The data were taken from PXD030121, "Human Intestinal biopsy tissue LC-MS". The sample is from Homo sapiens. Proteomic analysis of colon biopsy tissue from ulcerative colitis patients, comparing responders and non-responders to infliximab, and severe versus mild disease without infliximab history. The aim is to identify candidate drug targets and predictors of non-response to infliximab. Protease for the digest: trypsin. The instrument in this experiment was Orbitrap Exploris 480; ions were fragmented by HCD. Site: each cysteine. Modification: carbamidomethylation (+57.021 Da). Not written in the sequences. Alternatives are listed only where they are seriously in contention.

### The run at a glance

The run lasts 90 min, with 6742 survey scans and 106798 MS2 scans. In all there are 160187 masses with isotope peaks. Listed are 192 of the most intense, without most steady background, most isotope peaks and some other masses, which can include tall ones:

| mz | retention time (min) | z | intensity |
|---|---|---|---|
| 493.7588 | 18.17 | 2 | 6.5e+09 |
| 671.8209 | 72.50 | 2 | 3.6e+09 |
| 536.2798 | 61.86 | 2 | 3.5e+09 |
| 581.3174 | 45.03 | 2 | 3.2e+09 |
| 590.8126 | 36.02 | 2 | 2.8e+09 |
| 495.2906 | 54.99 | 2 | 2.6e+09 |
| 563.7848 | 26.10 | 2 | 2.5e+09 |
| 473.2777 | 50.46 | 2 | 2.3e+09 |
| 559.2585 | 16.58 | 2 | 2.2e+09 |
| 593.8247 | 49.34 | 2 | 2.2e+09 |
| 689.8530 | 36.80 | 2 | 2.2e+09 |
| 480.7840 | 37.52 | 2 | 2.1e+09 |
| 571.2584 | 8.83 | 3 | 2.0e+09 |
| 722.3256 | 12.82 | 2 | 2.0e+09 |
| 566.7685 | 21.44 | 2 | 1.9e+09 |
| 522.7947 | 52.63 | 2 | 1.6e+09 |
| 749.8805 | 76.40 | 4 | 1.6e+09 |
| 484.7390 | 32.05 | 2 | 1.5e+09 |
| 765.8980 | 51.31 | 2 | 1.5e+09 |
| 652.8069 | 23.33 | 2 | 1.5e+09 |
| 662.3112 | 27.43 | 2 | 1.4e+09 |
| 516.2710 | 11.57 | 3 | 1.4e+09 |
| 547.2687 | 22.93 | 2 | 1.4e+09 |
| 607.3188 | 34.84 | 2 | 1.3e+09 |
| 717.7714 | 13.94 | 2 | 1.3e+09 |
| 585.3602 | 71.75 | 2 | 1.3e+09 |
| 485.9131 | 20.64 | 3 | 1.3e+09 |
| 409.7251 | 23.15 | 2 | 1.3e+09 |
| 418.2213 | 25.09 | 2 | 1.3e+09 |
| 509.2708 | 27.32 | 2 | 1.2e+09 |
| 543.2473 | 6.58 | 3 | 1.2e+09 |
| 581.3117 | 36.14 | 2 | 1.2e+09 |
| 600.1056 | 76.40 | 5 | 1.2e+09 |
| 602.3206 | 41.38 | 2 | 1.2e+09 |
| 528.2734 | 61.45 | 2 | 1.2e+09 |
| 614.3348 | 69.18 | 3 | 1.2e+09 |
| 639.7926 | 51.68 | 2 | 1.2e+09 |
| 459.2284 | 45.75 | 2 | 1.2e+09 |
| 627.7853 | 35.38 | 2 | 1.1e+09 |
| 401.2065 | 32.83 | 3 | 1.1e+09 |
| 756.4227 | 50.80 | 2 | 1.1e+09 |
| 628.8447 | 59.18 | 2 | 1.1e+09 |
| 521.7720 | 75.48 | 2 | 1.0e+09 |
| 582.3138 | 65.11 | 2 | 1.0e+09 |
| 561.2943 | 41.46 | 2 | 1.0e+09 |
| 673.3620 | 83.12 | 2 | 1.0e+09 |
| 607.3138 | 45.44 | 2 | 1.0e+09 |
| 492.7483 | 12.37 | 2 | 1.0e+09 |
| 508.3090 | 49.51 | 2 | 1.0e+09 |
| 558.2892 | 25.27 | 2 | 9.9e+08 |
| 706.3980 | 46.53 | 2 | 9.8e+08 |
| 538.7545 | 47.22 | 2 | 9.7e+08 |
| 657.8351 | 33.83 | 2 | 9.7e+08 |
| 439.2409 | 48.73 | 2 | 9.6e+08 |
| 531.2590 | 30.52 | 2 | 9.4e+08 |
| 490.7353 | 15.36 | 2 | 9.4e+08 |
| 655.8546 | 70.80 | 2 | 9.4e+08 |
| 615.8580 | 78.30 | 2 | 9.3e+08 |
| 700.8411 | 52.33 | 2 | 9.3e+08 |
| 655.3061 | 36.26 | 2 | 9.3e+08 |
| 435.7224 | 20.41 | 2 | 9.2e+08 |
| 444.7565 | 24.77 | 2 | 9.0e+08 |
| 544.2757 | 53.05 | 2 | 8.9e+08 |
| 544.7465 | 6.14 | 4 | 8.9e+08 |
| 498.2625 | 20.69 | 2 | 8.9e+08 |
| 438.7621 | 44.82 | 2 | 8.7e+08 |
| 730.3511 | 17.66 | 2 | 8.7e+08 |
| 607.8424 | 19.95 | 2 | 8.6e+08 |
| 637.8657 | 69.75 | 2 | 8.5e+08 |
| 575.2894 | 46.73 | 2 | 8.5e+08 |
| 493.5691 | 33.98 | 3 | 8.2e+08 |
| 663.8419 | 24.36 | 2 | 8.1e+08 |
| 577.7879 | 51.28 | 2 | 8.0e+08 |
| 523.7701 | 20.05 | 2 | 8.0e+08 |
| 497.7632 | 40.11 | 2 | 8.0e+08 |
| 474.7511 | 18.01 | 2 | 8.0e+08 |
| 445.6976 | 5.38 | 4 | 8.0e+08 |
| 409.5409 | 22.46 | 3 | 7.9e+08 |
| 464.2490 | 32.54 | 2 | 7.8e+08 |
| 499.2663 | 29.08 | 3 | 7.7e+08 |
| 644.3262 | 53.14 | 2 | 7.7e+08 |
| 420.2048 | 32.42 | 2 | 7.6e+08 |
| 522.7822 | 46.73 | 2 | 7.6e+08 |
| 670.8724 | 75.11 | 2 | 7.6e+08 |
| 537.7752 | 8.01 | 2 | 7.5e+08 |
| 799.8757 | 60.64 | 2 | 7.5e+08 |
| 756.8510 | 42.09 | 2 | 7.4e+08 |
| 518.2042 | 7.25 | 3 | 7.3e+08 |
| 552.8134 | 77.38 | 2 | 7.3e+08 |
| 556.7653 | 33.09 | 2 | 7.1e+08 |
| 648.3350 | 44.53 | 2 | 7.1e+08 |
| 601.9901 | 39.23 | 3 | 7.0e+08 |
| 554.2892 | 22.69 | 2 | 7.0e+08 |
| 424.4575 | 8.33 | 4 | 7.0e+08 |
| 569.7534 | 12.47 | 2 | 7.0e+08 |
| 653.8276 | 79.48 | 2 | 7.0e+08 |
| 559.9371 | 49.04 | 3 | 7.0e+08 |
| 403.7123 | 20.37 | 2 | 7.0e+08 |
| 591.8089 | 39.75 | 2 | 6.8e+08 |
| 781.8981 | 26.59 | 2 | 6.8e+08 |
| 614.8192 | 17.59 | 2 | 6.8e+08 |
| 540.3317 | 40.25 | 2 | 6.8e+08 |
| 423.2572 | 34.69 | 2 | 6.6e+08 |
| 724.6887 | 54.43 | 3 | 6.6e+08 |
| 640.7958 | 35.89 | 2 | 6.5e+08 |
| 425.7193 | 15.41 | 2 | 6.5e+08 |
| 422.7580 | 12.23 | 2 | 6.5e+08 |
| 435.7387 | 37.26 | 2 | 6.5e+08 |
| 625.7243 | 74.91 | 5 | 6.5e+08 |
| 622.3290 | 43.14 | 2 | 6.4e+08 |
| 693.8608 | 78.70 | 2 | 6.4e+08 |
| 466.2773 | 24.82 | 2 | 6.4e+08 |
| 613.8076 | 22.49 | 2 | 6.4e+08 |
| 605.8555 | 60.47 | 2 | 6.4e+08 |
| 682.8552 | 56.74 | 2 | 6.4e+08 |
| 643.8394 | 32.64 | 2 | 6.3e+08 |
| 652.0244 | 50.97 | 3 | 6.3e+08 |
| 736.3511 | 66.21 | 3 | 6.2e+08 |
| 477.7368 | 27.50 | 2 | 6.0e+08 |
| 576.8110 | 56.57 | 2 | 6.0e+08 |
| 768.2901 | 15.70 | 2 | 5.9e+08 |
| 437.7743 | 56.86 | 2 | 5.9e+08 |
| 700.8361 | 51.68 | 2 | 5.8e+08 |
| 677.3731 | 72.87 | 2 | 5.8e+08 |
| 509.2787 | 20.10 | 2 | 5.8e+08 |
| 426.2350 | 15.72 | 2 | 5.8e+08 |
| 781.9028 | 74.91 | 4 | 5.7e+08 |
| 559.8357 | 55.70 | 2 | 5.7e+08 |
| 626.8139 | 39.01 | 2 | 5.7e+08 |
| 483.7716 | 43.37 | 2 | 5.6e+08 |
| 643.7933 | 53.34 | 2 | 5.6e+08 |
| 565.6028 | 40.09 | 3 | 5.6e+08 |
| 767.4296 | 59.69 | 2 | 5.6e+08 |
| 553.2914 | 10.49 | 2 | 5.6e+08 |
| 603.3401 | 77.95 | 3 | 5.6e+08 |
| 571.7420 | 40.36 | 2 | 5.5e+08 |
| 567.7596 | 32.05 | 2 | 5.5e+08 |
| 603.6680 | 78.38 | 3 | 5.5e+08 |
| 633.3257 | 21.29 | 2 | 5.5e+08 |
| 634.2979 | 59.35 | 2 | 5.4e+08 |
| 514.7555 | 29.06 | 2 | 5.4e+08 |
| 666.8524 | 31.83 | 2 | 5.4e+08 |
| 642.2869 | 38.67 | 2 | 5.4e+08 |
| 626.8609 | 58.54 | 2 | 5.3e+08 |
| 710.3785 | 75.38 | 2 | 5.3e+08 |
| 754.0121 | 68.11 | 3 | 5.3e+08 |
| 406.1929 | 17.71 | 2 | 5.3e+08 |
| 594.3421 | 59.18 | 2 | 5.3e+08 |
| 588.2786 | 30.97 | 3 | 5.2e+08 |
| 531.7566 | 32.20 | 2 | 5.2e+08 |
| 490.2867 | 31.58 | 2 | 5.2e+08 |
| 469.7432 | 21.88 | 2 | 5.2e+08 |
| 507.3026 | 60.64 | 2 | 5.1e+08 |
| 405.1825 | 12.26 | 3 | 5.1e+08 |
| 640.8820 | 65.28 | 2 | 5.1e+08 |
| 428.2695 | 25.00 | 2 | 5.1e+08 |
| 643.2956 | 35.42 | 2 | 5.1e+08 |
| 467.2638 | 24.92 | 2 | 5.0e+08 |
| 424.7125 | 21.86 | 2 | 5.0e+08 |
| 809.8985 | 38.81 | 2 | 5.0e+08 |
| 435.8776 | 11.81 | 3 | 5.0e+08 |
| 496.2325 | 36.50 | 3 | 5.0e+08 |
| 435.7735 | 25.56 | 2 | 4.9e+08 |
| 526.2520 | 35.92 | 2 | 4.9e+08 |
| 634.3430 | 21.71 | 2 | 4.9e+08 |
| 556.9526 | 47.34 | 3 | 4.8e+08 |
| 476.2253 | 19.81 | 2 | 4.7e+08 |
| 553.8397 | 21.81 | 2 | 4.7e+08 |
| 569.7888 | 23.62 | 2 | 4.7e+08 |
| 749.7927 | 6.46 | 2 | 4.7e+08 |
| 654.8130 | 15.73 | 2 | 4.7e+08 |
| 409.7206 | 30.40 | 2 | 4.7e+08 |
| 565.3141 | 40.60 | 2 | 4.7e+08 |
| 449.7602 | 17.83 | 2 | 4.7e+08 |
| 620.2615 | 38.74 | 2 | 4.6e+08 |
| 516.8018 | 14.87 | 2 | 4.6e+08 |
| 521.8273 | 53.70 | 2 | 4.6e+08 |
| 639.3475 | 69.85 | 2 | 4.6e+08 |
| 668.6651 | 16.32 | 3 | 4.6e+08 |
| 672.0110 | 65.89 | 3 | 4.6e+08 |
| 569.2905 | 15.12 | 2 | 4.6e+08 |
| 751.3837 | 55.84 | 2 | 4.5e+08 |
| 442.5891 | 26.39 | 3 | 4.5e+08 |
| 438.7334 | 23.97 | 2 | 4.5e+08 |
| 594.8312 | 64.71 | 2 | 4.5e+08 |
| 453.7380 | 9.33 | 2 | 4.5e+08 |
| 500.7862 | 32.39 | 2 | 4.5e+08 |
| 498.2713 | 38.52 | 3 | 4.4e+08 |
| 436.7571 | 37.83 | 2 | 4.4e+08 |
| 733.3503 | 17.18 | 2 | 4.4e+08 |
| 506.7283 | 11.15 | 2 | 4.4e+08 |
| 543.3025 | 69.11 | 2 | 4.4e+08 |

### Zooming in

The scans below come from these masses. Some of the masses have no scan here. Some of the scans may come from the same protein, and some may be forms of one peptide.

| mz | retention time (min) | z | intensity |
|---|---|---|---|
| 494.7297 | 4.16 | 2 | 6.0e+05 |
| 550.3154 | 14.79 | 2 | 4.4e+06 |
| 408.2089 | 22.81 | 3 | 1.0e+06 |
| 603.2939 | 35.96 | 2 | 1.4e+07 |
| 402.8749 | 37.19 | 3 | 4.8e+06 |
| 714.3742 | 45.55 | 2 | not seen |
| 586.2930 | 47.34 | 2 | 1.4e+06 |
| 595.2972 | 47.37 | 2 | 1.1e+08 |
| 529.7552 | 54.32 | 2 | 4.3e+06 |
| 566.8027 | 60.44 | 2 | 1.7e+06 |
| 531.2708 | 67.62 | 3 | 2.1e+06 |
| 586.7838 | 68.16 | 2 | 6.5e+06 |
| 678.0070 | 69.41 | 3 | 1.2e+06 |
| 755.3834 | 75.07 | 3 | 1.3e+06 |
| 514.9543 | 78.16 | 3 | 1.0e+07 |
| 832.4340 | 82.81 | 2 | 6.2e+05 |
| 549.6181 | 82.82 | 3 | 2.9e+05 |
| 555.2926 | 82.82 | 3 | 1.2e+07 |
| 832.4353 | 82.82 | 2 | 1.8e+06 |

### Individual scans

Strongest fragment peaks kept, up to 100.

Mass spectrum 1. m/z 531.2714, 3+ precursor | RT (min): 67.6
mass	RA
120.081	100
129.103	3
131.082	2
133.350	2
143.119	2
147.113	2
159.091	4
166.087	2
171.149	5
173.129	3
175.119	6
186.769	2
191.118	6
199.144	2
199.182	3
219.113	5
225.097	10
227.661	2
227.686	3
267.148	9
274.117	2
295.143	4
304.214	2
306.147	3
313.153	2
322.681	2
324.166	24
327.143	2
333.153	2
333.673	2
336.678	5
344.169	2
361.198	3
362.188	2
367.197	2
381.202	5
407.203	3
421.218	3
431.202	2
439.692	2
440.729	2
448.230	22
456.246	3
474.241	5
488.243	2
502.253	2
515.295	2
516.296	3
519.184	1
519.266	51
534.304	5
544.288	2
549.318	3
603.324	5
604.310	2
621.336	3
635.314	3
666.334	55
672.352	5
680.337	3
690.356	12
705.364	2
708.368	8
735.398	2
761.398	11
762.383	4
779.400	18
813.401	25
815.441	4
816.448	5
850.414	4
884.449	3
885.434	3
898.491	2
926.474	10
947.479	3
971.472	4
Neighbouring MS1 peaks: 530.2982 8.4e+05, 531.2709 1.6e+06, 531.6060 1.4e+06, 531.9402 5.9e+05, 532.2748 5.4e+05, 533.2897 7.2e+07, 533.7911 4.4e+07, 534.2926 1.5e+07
Assigned peaks:
175.119 → y1
361.198 → y2
448.230 → y3
519.266 → y4
666.334 → y5
333.673 → y5^2
813.401 → y6
407.203 → y6^2
884.449 → y7
971.472 → y8
225.097 → b2
324.166 → b3
421.218 → b4
534.304 → b5
621.336 → b6
708.368 → b7
779.400 → b8
926.474 → b9
344.169 → y2-17
431.202 → y3-17
516.296 → b5-18
603.324 → b6-18
690.356 → b7-18
761.398 → b8-18
381.202 → b8-18^2
191.118 → int(AF-28)
219.113 → int(AF)
267.148 → int(FF-28)
274.117 → int(SW)
295.143 → int(FF)
306.147 → int(SAF)
456.246 → int(PLSSA)
120.081 → F immonium
159.091 → W immonium
Top candidate: SHVPLSSAFFASWR (0.99)
From: Eosinophil peroxidase (EPX, P11678)

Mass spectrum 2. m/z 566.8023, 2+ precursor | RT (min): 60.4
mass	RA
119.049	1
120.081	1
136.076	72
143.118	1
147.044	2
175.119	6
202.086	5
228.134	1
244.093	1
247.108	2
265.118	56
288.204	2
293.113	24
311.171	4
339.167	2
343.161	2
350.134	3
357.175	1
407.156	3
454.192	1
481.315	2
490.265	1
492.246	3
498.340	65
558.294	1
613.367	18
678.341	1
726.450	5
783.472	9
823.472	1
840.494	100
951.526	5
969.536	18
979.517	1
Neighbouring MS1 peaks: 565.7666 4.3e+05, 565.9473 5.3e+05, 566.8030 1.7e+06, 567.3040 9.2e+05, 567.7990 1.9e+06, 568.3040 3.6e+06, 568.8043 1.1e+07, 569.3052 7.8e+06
Assigned peaks:
175.119 → y1
288.204 → y2
498.340 → y4
613.367 → y5
726.450 → y6
783.472 → y7
840.494 → y8
969.536 → y9
293.113 → b2
350.134 → b3
407.156 → b4
481.315 → y4-17
823.472 → y8-17
951.526 → y9-18
265.118 → a2
558.294 → prec-17^2
228.134 → int(GGI)
244.093 → int(EGG)
343.161 → int(GGID)
357.175 → int(EGGI)
136.076 → Y immonium
Top candidate: YEGGIDPILR (0.99)
From: Eosinophil peroxidase (EPX, P11678)

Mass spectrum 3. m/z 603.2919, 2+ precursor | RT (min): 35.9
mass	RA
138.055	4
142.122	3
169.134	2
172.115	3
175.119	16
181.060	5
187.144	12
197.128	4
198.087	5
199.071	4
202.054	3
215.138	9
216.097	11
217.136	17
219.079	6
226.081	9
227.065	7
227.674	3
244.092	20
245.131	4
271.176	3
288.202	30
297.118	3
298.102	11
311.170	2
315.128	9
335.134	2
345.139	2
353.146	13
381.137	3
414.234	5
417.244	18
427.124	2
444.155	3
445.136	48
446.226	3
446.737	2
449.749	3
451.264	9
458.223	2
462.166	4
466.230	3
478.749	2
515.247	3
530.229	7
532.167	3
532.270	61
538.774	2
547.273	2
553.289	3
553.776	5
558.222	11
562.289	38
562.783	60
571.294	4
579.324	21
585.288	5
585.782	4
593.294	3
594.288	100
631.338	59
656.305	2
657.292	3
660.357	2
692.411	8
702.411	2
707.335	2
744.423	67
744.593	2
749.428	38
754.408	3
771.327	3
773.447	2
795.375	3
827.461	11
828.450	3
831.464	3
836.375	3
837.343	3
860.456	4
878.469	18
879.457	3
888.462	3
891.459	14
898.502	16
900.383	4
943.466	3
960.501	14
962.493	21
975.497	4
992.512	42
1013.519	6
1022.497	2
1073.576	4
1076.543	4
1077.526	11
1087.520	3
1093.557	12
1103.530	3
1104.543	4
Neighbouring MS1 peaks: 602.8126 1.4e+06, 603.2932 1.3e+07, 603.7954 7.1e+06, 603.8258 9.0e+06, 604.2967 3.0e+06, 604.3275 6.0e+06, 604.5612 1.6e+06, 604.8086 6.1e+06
Assigned peaks:
175.119 → y1
288.202 → y2
417.244 → y3
532.270 → y4
631.338 → y5
744.423 → y6
891.459 → y7
962.493 → y8
1077.526 → y9
244.092 → b2
315.128 → b3
462.166 → b4
271.176 → y2-17
515.247 → y4-17
827.461 → y7-64
898.502 → y8-64
1013.519 → y9-64
226.081 → b2-18
227.065 → b2-17
297.118 → b3-18
298.102 → b3-17
444.155 → b4-18
445.136 → b4-17
558.222 → b5-17
656.305 → b6-18
657.292 → b6-17
771.327 → b7-18
216.097 → a2
571.294 → prec-64^2
594.288 → prec-18^2
219.079 → int(AM(ox))
Top candidate: QDAM(ox)LVDELR (0.99)
From: Eosinophil peroxidase (EPX, P11678)

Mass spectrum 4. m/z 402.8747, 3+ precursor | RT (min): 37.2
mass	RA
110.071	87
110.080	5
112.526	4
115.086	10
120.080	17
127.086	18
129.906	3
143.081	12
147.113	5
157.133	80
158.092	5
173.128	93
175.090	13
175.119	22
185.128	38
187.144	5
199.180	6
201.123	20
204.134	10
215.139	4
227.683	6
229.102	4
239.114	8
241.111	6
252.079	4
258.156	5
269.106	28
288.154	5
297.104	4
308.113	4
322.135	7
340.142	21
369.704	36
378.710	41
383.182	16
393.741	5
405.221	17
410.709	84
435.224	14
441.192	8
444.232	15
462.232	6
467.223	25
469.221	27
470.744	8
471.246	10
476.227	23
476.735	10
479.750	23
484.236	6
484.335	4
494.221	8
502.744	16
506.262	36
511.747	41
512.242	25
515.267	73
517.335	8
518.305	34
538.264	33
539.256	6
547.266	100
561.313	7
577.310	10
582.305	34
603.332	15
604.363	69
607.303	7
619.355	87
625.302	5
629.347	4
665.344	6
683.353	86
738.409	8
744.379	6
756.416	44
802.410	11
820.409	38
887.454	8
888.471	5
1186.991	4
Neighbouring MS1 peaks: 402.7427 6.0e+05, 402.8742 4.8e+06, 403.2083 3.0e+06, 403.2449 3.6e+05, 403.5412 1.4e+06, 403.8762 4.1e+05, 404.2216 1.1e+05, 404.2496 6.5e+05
Assigned peaks:
175.119 → y1
469.221 → y3
582.305 → y4
683.353 → y5
820.409 → y6
410.709 → y6^2
476.227 → y7^2
511.747 → y8^2
547.266 → y9^2
185.128 → b2
369.704 → b7^2
158.092 → y1-17
258.156 → y2-64
405.221 → y3-64
518.305 → y4-64
619.355 → y5-64
665.344 → y5-18
756.416 → y6-64
378.710 → y6-64^2
887.454 → y7-64
444.232 → y7-64^2
467.223 → y7-18^2
479.750 → y8-64^2
502.744 → y8-18^2
515.267 → y9-64^2
538.264 → y9-18^2
607.303 → b6-18
157.133 → a2
115.086 → int(AA-28)
143.081 → int(AA)
187.144 → int(TL-28)
215.139 → int(TL)
239.114 → int(HT)
241.111 → int(MH-28)
269.106 → int(MH)
340.142 → int(AMH)
441.192 → int(AMHT)
110.071 → H immonium
120.080 → F immonium
Top candidate: LAAMHTLFM(ox)R (0.99)
From: Eosinophil peroxidase (EPX, P11678)

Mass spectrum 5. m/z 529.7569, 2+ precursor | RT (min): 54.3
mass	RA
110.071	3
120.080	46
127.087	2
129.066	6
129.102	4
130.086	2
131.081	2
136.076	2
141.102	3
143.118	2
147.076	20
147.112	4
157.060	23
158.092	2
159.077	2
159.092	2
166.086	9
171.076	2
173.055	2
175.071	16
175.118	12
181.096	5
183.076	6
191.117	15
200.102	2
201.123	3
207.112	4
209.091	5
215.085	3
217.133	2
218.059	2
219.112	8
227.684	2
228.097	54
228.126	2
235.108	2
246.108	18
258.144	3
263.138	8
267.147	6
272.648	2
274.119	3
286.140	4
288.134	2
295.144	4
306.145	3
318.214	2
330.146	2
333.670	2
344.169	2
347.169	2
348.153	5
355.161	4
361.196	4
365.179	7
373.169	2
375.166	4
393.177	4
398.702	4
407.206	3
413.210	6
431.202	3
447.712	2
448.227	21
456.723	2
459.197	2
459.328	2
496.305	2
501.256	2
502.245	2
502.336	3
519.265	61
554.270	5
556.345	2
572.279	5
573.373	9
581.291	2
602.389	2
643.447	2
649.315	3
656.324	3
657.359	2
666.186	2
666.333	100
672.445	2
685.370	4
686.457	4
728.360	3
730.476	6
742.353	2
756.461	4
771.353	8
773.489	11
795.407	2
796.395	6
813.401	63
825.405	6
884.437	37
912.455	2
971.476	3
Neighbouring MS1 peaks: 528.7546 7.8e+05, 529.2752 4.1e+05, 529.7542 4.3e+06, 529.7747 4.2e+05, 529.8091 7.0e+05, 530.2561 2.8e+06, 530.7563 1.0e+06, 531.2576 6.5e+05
Compared with scan 1, the neutral mass is about 533.29 Da lighter. Shared peaks include scan 1's y3, y4, y5, y5^2, y6, y6^2, y7 and y8. Moved by the same mass: that scan's b7 to 175.071 (b2 here), b8 to 246.108 (b3 here), b9 to 393.177 (b4 here).
Assigned peaks:
175.118 → y1
361.196 → y2
448.227 → y3
519.265 → y4
666.333 → y5
333.670 → y5^2
813.401 → y6
407.206 → y6^2
884.437 → y7
971.476 → y8
175.071 → b2
246.108 → b3
393.177 → b4
158.092 → y1-17
344.169 → y2-17
431.202 → y3-17
501.256 → y4-18
157.060 → b2-18
228.097 → b3-18
375.166 → b4-18
147.076 → a2
365.179 → a4
131.081 → int(SA-28)
159.077 → int(SA)
191.117 → int(AF-28)
219.112 → int(AF)
267.147 → int(FF-28)
274.119 → int(SW)
288.134 → int(SAF-18)
295.144 → int(FF)
306.145 → int(SAF)
120.080 → F immonium
159.092 → W immonium
Top candidate: SSAFFASWR (0.99)
From: Eosinophil peroxidase (EPX, P11678)

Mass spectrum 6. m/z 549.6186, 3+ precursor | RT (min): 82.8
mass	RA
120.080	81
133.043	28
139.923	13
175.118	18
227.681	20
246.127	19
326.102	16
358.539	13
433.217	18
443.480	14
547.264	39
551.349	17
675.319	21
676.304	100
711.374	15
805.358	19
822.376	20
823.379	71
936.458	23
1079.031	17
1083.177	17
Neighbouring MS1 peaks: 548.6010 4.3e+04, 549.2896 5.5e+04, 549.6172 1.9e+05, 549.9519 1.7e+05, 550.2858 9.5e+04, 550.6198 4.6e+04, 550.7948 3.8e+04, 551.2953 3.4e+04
Assigned peaks:
175.118 → y1
433.217 → y3
547.264 → y4
676.304 → y5
823.379 → y6
936.458 → y7
551.349 → b6
711.374 → b7
805.358 → y6-18
120.080 → F immonium
133.043 → C(cam) immonium
Top candidate: VGPLLACLFENQ(-nh3)FR (0.40) / VGPLLACLFEN(-nh3)QFR (0.30)
These differ only in where the modification sits.
From: Eosinophil peroxidase (EPX, P11678), if the peptide is right

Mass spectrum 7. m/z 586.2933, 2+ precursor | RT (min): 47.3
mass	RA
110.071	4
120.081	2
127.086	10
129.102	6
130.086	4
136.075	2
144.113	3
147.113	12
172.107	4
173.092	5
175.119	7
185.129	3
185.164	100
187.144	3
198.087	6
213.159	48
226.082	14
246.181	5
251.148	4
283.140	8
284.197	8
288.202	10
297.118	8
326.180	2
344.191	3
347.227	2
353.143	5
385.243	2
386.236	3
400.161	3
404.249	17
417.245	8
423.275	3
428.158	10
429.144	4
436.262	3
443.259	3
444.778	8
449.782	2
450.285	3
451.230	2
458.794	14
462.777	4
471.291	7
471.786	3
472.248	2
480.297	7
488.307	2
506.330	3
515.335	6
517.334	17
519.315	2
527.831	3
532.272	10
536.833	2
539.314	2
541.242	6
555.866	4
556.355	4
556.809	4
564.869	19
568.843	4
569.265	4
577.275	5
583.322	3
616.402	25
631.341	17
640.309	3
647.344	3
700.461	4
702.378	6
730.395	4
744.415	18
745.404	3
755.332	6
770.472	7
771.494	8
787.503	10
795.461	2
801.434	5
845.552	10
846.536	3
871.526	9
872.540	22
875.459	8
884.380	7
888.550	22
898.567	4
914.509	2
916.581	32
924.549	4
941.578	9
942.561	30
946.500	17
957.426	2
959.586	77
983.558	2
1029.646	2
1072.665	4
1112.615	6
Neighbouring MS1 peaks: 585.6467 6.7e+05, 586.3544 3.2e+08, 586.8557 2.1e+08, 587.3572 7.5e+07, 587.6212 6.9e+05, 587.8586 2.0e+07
Compared with scan 3, this peptide measures about 34.00 Da lighter. The peaks in common include that scan's y1, y2, y3, y4, y5 and y6. Moved by the same mass: that scan's b4 to 428.158.
Assigned peaks:
175.119 → y1
288.202 → y2
417.245 → y3
532.272 → y4
631.341 → y5
744.415 → y6
875.459 → y7
946.500 → y8
226.082 → b2
297.118 → b3
428.158 → b4
541.242 → b5
640.309 → b6
755.332 → b7
884.380 → b8
198.087 → a2
400.161 → a4
Top candidate: QD(-h2o)AMLVDELR (0.85)
From: Eosinophil peroxidase (EPX, P11678)

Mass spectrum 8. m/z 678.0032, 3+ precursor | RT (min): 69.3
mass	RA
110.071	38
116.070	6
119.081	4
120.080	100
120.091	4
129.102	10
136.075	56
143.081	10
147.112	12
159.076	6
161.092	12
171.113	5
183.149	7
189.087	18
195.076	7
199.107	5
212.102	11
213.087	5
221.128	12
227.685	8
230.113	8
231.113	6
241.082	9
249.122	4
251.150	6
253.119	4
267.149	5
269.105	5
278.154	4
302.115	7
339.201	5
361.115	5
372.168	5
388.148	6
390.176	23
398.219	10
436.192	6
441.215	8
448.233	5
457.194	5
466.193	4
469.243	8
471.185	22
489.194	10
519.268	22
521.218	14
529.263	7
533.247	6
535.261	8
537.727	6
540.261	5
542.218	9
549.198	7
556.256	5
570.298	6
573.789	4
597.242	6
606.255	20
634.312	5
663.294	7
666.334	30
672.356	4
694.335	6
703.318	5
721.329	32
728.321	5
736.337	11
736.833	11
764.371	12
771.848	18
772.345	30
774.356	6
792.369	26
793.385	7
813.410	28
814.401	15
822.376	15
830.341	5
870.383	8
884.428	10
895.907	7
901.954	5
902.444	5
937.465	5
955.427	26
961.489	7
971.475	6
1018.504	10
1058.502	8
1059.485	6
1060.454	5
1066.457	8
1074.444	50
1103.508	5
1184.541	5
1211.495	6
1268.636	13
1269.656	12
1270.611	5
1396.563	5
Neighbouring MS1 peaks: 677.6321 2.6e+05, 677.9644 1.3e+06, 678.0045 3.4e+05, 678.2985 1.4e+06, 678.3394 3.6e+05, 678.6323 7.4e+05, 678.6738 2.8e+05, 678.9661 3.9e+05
Relative to scan 1, this peptide measures about 440.20 Da heavier. The peaks in common include that scan's y3, y4, y5, y6 and y8. Shifted by that mass: scan 1's b3 to 764.371 (b8 here).
Assigned peaks:
448.233 → y3
519.268 → y4
666.334 → y5
813.410 → y6
884.428 → y7
971.475 → y8
1058.502 → y9
1268.636 → y11
901.954 → y16^2
937.465 → y17^2
159.076 → b2
230.113 → b3
441.215 → b5
764.371 → b8
212.102 → b3-18
436.192 → int(PNSH)
535.261 → int(PNSHV)
110.071 → H immonium
120.080 → F immonium
Top candidate: ASAPNSHVPLSSAFFASWR (0.99)
From: Eosinophil peroxidase (EPX, P11678)

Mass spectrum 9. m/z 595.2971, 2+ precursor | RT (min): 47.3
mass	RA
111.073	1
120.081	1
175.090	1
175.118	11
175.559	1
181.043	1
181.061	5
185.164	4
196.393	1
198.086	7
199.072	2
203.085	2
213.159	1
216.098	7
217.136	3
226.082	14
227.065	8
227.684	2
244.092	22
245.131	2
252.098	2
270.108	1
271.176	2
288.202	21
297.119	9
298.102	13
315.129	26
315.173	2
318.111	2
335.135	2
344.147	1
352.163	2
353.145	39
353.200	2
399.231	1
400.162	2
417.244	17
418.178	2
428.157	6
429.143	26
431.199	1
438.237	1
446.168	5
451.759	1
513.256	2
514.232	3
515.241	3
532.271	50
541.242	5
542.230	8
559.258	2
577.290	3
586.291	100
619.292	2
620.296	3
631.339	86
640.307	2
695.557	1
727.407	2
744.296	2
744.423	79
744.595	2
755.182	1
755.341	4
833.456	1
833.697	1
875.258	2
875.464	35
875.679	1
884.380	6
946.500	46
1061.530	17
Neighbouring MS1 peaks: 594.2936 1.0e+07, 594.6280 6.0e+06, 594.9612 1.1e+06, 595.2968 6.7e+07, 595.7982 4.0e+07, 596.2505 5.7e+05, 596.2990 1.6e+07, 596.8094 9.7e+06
Compared with scan 3, this peptide measures about 15.99 Da lighter. The peaks in common include that scan's b2, b3, y1, y2, y3, y4, y5 and y6. Moved by the same mass: scan 3's b4 to 446.168, y7 to 875.464, y8 to 946.500, y9 to 1061.530.
Assigned peaks:
175.118 → y1
288.202 → y2
417.244 → y3
532.271 → y4
631.339 → y5
744.423 → y6
875.464 → y7
438.237 → y7^2
946.500 → y8
1061.530 → y9
244.092 → b2
315.129 → b3
446.168 → b4
559.258 → b5
271.176 → y2-17
399.231 → y3-18
515.241 → y4-17
226.082 → b2-18
227.065 → b2-17
297.119 → b3-18
298.102 → b3-17
428.157 → b4-18
429.143 → b4-17
541.242 → b5-18
542.230 → b5-17
640.307 → b6-18
755.341 → b7-18
884.380 → b8-18
216.098 → a2
418.178 → a4
586.291 → prec-18^2
175.090 → int(AM-28)
185.164 → int(LV-28)
203.085 → int(AM)
213.159 → int(LV)
217.136 → int(ML-28)
245.131 → int(ML)
318.111 → int(DAM)
344.147 → int(VDE)
Top candidate: QDAMLVDELR (0.99)
From: Eosinophil peroxidase (EPX, P11678)

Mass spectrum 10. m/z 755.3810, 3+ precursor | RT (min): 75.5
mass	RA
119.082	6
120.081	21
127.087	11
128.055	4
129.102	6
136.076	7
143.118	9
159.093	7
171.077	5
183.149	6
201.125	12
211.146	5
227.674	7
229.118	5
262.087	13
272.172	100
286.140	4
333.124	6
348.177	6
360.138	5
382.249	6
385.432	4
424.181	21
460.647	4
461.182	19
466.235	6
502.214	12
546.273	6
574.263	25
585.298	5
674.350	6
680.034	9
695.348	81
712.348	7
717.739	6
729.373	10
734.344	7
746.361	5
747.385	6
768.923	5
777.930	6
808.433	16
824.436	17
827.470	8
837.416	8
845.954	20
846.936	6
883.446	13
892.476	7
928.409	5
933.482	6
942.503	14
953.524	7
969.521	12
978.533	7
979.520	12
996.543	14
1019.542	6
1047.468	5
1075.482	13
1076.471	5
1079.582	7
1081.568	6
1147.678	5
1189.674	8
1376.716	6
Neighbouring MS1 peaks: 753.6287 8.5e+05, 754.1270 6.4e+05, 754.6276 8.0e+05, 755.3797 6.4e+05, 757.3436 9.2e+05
Assigned peaks:
272.172 → y2
695.348 → y6
348.177 → y6^2
808.433 → y7
979.520 → y8
1189.674 → y10
845.954 → y14^2
262.087 → b2
333.124 → b3
461.182 → b4
574.263 → b5
928.409 → b8
1075.482 → b9
837.416 → y14-17^2
546.273 → a5
183.149 → int(LP-28)
211.146 → int(LP)
424.181 → int(PPND)
502.214 → int(PPCF)
712.348 → int(PPCFPI)
120.081 → F immonium
Top candidate: TCAQLPPCFPIK(carb)IPPNDPR (0.90)
From: Eosinophil peroxidase (EPX, P11678)

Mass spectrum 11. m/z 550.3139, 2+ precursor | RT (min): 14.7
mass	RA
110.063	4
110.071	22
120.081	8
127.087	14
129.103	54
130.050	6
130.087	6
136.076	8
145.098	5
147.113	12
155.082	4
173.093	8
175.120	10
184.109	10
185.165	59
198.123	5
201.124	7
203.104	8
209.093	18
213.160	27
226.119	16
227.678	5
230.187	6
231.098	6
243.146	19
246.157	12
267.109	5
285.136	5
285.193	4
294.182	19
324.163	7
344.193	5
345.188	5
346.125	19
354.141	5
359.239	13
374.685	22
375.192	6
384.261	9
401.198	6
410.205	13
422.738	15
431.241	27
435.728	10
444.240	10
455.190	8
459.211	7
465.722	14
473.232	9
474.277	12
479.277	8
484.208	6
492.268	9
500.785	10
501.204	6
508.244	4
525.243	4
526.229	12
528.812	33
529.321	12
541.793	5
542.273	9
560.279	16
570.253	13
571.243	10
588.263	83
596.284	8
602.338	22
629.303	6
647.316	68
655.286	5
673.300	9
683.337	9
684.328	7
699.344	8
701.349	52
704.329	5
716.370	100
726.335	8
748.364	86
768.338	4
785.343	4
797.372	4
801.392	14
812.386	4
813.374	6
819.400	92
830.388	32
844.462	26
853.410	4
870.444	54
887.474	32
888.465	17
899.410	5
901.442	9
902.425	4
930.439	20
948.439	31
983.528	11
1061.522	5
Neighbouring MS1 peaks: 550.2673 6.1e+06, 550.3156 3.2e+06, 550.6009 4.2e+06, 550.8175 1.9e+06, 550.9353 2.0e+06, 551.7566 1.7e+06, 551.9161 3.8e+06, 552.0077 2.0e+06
Assigned peaks:
175.120 → y1
246.157 → y2
359.239 → y3
716.370 → y6
887.474 → y7
444.240 → y7^2
500.785 → y8^2
213.160 → b2
384.261 → b3
699.344 → y6-17
870.444 → y7-17
435.728 → y7-17^2
983.528 → y8-17
492.268 → y8-17^2
185.165 → a2
Top candidate: VLK(carb)NQDLAR (0.90)
From: Eosinophil peroxidase (EPX, P11678)

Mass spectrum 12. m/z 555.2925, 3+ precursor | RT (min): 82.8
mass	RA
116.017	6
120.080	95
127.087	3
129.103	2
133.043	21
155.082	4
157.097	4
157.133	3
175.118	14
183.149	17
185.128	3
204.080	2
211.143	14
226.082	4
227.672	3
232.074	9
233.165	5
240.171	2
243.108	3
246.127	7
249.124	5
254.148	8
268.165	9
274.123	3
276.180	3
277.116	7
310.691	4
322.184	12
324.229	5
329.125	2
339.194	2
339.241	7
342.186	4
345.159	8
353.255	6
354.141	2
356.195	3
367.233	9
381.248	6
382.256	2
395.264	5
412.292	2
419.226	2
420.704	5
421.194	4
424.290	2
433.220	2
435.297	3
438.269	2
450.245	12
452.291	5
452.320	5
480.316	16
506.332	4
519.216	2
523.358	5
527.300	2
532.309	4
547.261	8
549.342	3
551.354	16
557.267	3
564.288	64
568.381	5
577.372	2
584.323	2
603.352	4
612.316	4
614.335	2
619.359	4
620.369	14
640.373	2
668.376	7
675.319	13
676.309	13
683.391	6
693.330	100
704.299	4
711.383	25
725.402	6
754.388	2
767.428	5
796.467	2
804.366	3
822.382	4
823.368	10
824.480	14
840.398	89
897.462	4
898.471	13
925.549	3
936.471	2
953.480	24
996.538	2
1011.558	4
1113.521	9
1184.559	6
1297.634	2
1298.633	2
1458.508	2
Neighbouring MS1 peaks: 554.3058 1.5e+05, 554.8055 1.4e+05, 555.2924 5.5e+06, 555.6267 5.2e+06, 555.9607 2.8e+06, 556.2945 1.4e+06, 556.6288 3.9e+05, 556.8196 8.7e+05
Assigned peaks:
175.118 → y1
322.184 → y2
450.245 → y3
564.288 → y4
693.330 → y5
840.398 → y6
420.704 → y6^2
953.480 → y7
1113.521 → y8
1184.559 → y9
1297.634 → y10
754.388 → y12^2
157.097 → b2
254.148 → b3
367.233 → b4
480.316 → b5
551.354 → b6
711.383 → b7
433.220 → y3-17
547.261 → y4-17
675.319 → y5-18
676.309 → y5-17
822.382 → y6-18
823.368 → y6-17
129.103 → a2
339.241 → a4
452.320 → a5
523.358 → a6
683.391 → a7
127.087 → int(GP-28)
155.082 → int(GP)
157.133 → int(LA-28)
183.149 → int(PL-28)
185.128 → int(LA)
204.080 → int(AC-28)
211.143 → int(PL)
232.074 → int(AC)
243.108 → int(NQ)
246.127 → int(CL-28)
249.124 → int(FE-28)
268.165 → int(GPL)
274.123 → int(CL)
277.116 → int(FE)
324.229 → int(PLL)
345.159 → int(LAC)
381.248 → int(GPLL)
395.264 → int(PLLA)
519.216 → int(FENQ)
668.376 → int(PLLACL)
120.080 → F immonium
133.043 → C(cam) immonium
1298.633 → y10 iso1
Top candidate: VGPLLACLFENQFR (0.99)
From: Eosinophil peroxidase (EPX, P11678)

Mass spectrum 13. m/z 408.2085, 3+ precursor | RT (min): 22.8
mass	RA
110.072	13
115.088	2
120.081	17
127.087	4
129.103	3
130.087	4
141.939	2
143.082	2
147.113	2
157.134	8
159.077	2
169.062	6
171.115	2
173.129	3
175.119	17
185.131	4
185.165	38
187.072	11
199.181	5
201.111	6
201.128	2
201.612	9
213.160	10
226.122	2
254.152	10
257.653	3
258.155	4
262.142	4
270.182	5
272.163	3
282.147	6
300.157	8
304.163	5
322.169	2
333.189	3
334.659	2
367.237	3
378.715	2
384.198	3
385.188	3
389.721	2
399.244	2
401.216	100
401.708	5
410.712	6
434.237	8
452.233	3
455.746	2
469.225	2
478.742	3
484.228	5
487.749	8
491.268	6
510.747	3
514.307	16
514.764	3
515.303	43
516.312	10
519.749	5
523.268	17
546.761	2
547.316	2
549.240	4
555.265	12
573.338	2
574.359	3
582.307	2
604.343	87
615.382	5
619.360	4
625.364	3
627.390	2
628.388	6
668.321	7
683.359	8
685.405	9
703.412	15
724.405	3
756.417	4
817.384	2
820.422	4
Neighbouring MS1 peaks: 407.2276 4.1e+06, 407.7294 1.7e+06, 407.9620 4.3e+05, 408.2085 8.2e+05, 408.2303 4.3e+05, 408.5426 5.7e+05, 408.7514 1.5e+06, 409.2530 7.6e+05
Compared with scan 4, the neutral mass is about 16.00 Da heavier. The peaks in common include scan 4's b2, y1, y3, y4, y5, y6 and y6^2. Shifted by that mass, divided by the ion's charge: that scan's y7^2 to 484.228, y8^2 to 519.749, y9^2 to 555.265.
Assigned peaks:
175.119 → y1
469.225 → y3
582.307 → y4
683.359 → y5
820.422 → y6
410.712 → y6^2
484.228 → y7^2
519.749 → y8^2
555.265 → y9^2
185.131 → b2
258.155 → y2-64
619.360 → y5-64
756.417 → y6-64
378.715 → y6-64^2
401.708 → y6-18^2
452.233 → y7-64^2
487.749 → y8-64^2
510.747 → y8-18^2
523.268 → y9-64^2
546.761 → y9-17^2
385.188 → b4-18
157.134 → a2
110.072 → H immonium
120.081 → F immonium
Top candidate: LAAM(ox)HTLFM(ox)R (0.99)
From: Eosinophil peroxidase (EPX, P11678)
Probable second peptide in the scan: LVGLTGTR, 2+, precursor 408.75. Ions: b2 213.160, b3 270.182, y3 333.189, y4 434.237, y6 604.343, y7 703.412

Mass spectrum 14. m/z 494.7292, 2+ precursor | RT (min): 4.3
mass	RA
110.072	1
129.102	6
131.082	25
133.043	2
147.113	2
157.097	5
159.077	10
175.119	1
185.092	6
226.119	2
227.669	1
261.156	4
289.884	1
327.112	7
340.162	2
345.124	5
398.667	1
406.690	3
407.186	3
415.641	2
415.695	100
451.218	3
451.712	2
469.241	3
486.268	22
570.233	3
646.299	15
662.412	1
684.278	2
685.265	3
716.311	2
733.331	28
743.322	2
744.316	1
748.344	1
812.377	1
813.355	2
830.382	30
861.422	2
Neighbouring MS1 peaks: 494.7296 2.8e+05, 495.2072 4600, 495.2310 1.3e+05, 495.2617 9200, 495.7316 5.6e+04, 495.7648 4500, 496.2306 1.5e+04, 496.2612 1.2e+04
Assigned peaks:
147.113 → y1
261.156 → y2
486.268 → y4
646.299 → y5
733.331 → y6
830.382 → y7
415.695 → y7^2
451.218 → y8^2
159.077 → b2
129.102 → y1-18
469.241 → y4-17
716.311 → y6-17
812.377 → y7-18
813.355 → y7-17
406.690 → y7-18^2
407.186 → y7-17^2
131.082 → a2
157.097 → int(PS-28)
185.092 → int(PS)
226.119 → int(PQ)
327.112 → int(PSC-18)
340.162 → int(PQN)
345.124 → int(PSC)
570.233 → int(PSCPQ)
684.278 → int(PSCPQN)
133.043 → C(cam) immonium
Top candidate: SAPSCPQNK (0.99)
From: Eosinophil peroxidase (EPX, P11678)

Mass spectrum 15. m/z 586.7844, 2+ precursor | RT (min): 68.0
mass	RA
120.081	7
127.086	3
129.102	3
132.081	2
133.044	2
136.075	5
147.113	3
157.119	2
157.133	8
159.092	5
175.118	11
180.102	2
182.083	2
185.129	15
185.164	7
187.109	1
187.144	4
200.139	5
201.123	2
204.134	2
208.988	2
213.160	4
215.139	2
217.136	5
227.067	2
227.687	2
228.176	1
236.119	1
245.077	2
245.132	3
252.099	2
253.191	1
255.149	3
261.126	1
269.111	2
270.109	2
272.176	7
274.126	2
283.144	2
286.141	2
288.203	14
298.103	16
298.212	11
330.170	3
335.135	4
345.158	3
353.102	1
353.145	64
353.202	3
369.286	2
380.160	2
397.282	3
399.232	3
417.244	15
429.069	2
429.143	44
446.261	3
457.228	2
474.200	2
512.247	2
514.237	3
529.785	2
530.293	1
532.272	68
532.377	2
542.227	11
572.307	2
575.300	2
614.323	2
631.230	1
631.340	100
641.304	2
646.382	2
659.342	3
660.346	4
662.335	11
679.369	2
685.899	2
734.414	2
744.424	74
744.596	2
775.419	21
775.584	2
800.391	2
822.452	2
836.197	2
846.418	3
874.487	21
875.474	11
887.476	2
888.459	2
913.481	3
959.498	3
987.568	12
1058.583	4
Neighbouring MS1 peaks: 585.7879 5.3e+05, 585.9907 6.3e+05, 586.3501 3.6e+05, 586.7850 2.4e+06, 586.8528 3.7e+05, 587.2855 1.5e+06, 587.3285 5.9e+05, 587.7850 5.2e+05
Against scan 9, the neutral mass is about 17.03 Da lighter. Recurring here: that scan's y1, y2, y3, y4, y5 and y6. Shifted by that mass: that scan's b2 to 227.067, b3 to 298.103, b4 to 429.143, b5 to 542.227.
Assigned peaks:
175.118 → y1
288.203 → y2
417.244 → y3
532.272 → y4
631.340 → y5
744.424 → y6
227.067 → b2
298.103 → b3
429.143 → b4
542.227 → b5
399.232 → y3-18
270.109 → a3
185.164 → int(LV-28)
213.160 → int(LV)
217.136 → int(ML-28)
245.077 → int(DE)
245.132 → int(ML)
457.228 → int(LVDE)
Top candidate: (pyro)-QDAMLVDELR (0.99)
From: Eosinophil peroxidase (EPX, P11678)

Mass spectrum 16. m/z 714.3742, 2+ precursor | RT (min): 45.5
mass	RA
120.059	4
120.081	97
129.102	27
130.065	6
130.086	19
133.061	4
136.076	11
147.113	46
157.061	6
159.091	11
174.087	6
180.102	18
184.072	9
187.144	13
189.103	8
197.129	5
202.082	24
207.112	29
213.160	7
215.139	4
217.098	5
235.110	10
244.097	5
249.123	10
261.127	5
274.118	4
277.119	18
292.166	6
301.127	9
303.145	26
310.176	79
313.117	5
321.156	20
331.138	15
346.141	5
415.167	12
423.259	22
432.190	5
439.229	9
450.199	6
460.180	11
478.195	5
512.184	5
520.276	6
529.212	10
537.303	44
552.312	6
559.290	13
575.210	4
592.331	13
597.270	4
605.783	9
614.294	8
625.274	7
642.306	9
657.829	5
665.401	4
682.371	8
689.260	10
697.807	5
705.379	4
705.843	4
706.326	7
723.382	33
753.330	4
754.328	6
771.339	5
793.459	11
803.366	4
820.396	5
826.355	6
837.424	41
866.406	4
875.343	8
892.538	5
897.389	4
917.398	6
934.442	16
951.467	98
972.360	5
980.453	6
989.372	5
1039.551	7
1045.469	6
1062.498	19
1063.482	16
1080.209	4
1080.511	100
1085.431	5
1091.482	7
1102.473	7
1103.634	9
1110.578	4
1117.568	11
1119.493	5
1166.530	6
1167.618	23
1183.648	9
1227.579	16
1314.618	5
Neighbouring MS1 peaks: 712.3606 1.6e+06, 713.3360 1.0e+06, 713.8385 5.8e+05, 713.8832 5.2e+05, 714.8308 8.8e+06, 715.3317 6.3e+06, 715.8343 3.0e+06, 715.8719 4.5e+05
Assigned peaks:
439.229 → y3
552.312 → y4
665.401 → y5
793.459 → y6
892.538 → y7
1039.551 → y8
520.276 → y8^2
1110.578 → y9
1167.618 → y10
657.829 → y11^2
261.127 → b2
321.156 → y2-17
197.129 → b2-64
682.371 → prec-64^2
705.379 → prec-18^2
136.076 → Y immonium
Top candidate: IM(ox)GAM(ox)VQIITYR (0.90)
From: Eosinophil peroxidase (EPX, P11678)
Probable second peptide in the scan: GGSFENNWNIYK, 2+, precursor 714.83. Ions: y1 147.113, b3 202.082, y2 310.176, y3 423.259, b5 478.195, y4 537.303, y5 723.382, y6 837.424, y7 951.467, y8 1080.511, y9 1227.579, y10 1314.618

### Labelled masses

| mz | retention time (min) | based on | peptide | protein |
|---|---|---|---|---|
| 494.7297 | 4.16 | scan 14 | SAPSCPQNK | EPX |
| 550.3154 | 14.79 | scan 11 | VLK(carb)NQDLAR | EPX |
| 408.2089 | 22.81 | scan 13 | LAAM(ox)HTLFM(ox)R | EPX |
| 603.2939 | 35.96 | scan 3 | QDAM(ox)LVDELR | EPX |
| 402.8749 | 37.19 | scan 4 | LAAMHTLFM(ox)R | EPX |
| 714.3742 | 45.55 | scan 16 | IM(ox)GAM(ox)VQIITYR | EPX |
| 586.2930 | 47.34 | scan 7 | QD(-h2o)AMLVDELR | EPX |
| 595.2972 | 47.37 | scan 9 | QDAMLVDELR | EPX |
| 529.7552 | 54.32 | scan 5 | SSAFFASWR | EPX |
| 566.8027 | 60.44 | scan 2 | YEGGIDPILR | EPX |
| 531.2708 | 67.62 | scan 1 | SHVPLSSAFFASWR | EPX |
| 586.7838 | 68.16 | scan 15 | (pyro)-QDAMLVDELR | EPX |
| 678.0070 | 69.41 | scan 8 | ASAPNSHVPLSSAFFASWR | EPX |
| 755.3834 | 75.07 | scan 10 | TCAQLPPCFPIK(carb)IPPNDPR | EPX |
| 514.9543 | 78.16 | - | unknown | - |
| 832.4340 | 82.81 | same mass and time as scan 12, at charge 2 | VGPLLACLFENQFR | EPX |
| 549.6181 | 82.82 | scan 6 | VGPLLACLFENQ(-nh3)FR (only a guess) | EPX, if the peptide is right |
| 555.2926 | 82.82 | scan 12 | VGPLLACLFENQFR | EPX |
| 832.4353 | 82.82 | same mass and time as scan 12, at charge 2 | VGPLLACLFENQFR | EPX |

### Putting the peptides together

- Scans 1, 2, 3, 4, 5, 7, 8, 9, 10, 11, 12, 13, 14, 15 and 16: 11 peptides of Eosinophil peroxidase (EPX, P11678). These scans cover residues 256-274, 287-295, 384-393, 421-432, 490-508, 511-520, 532-541, 592-600 and 629-642 of its 715 residues. Scan 6 may belong here too.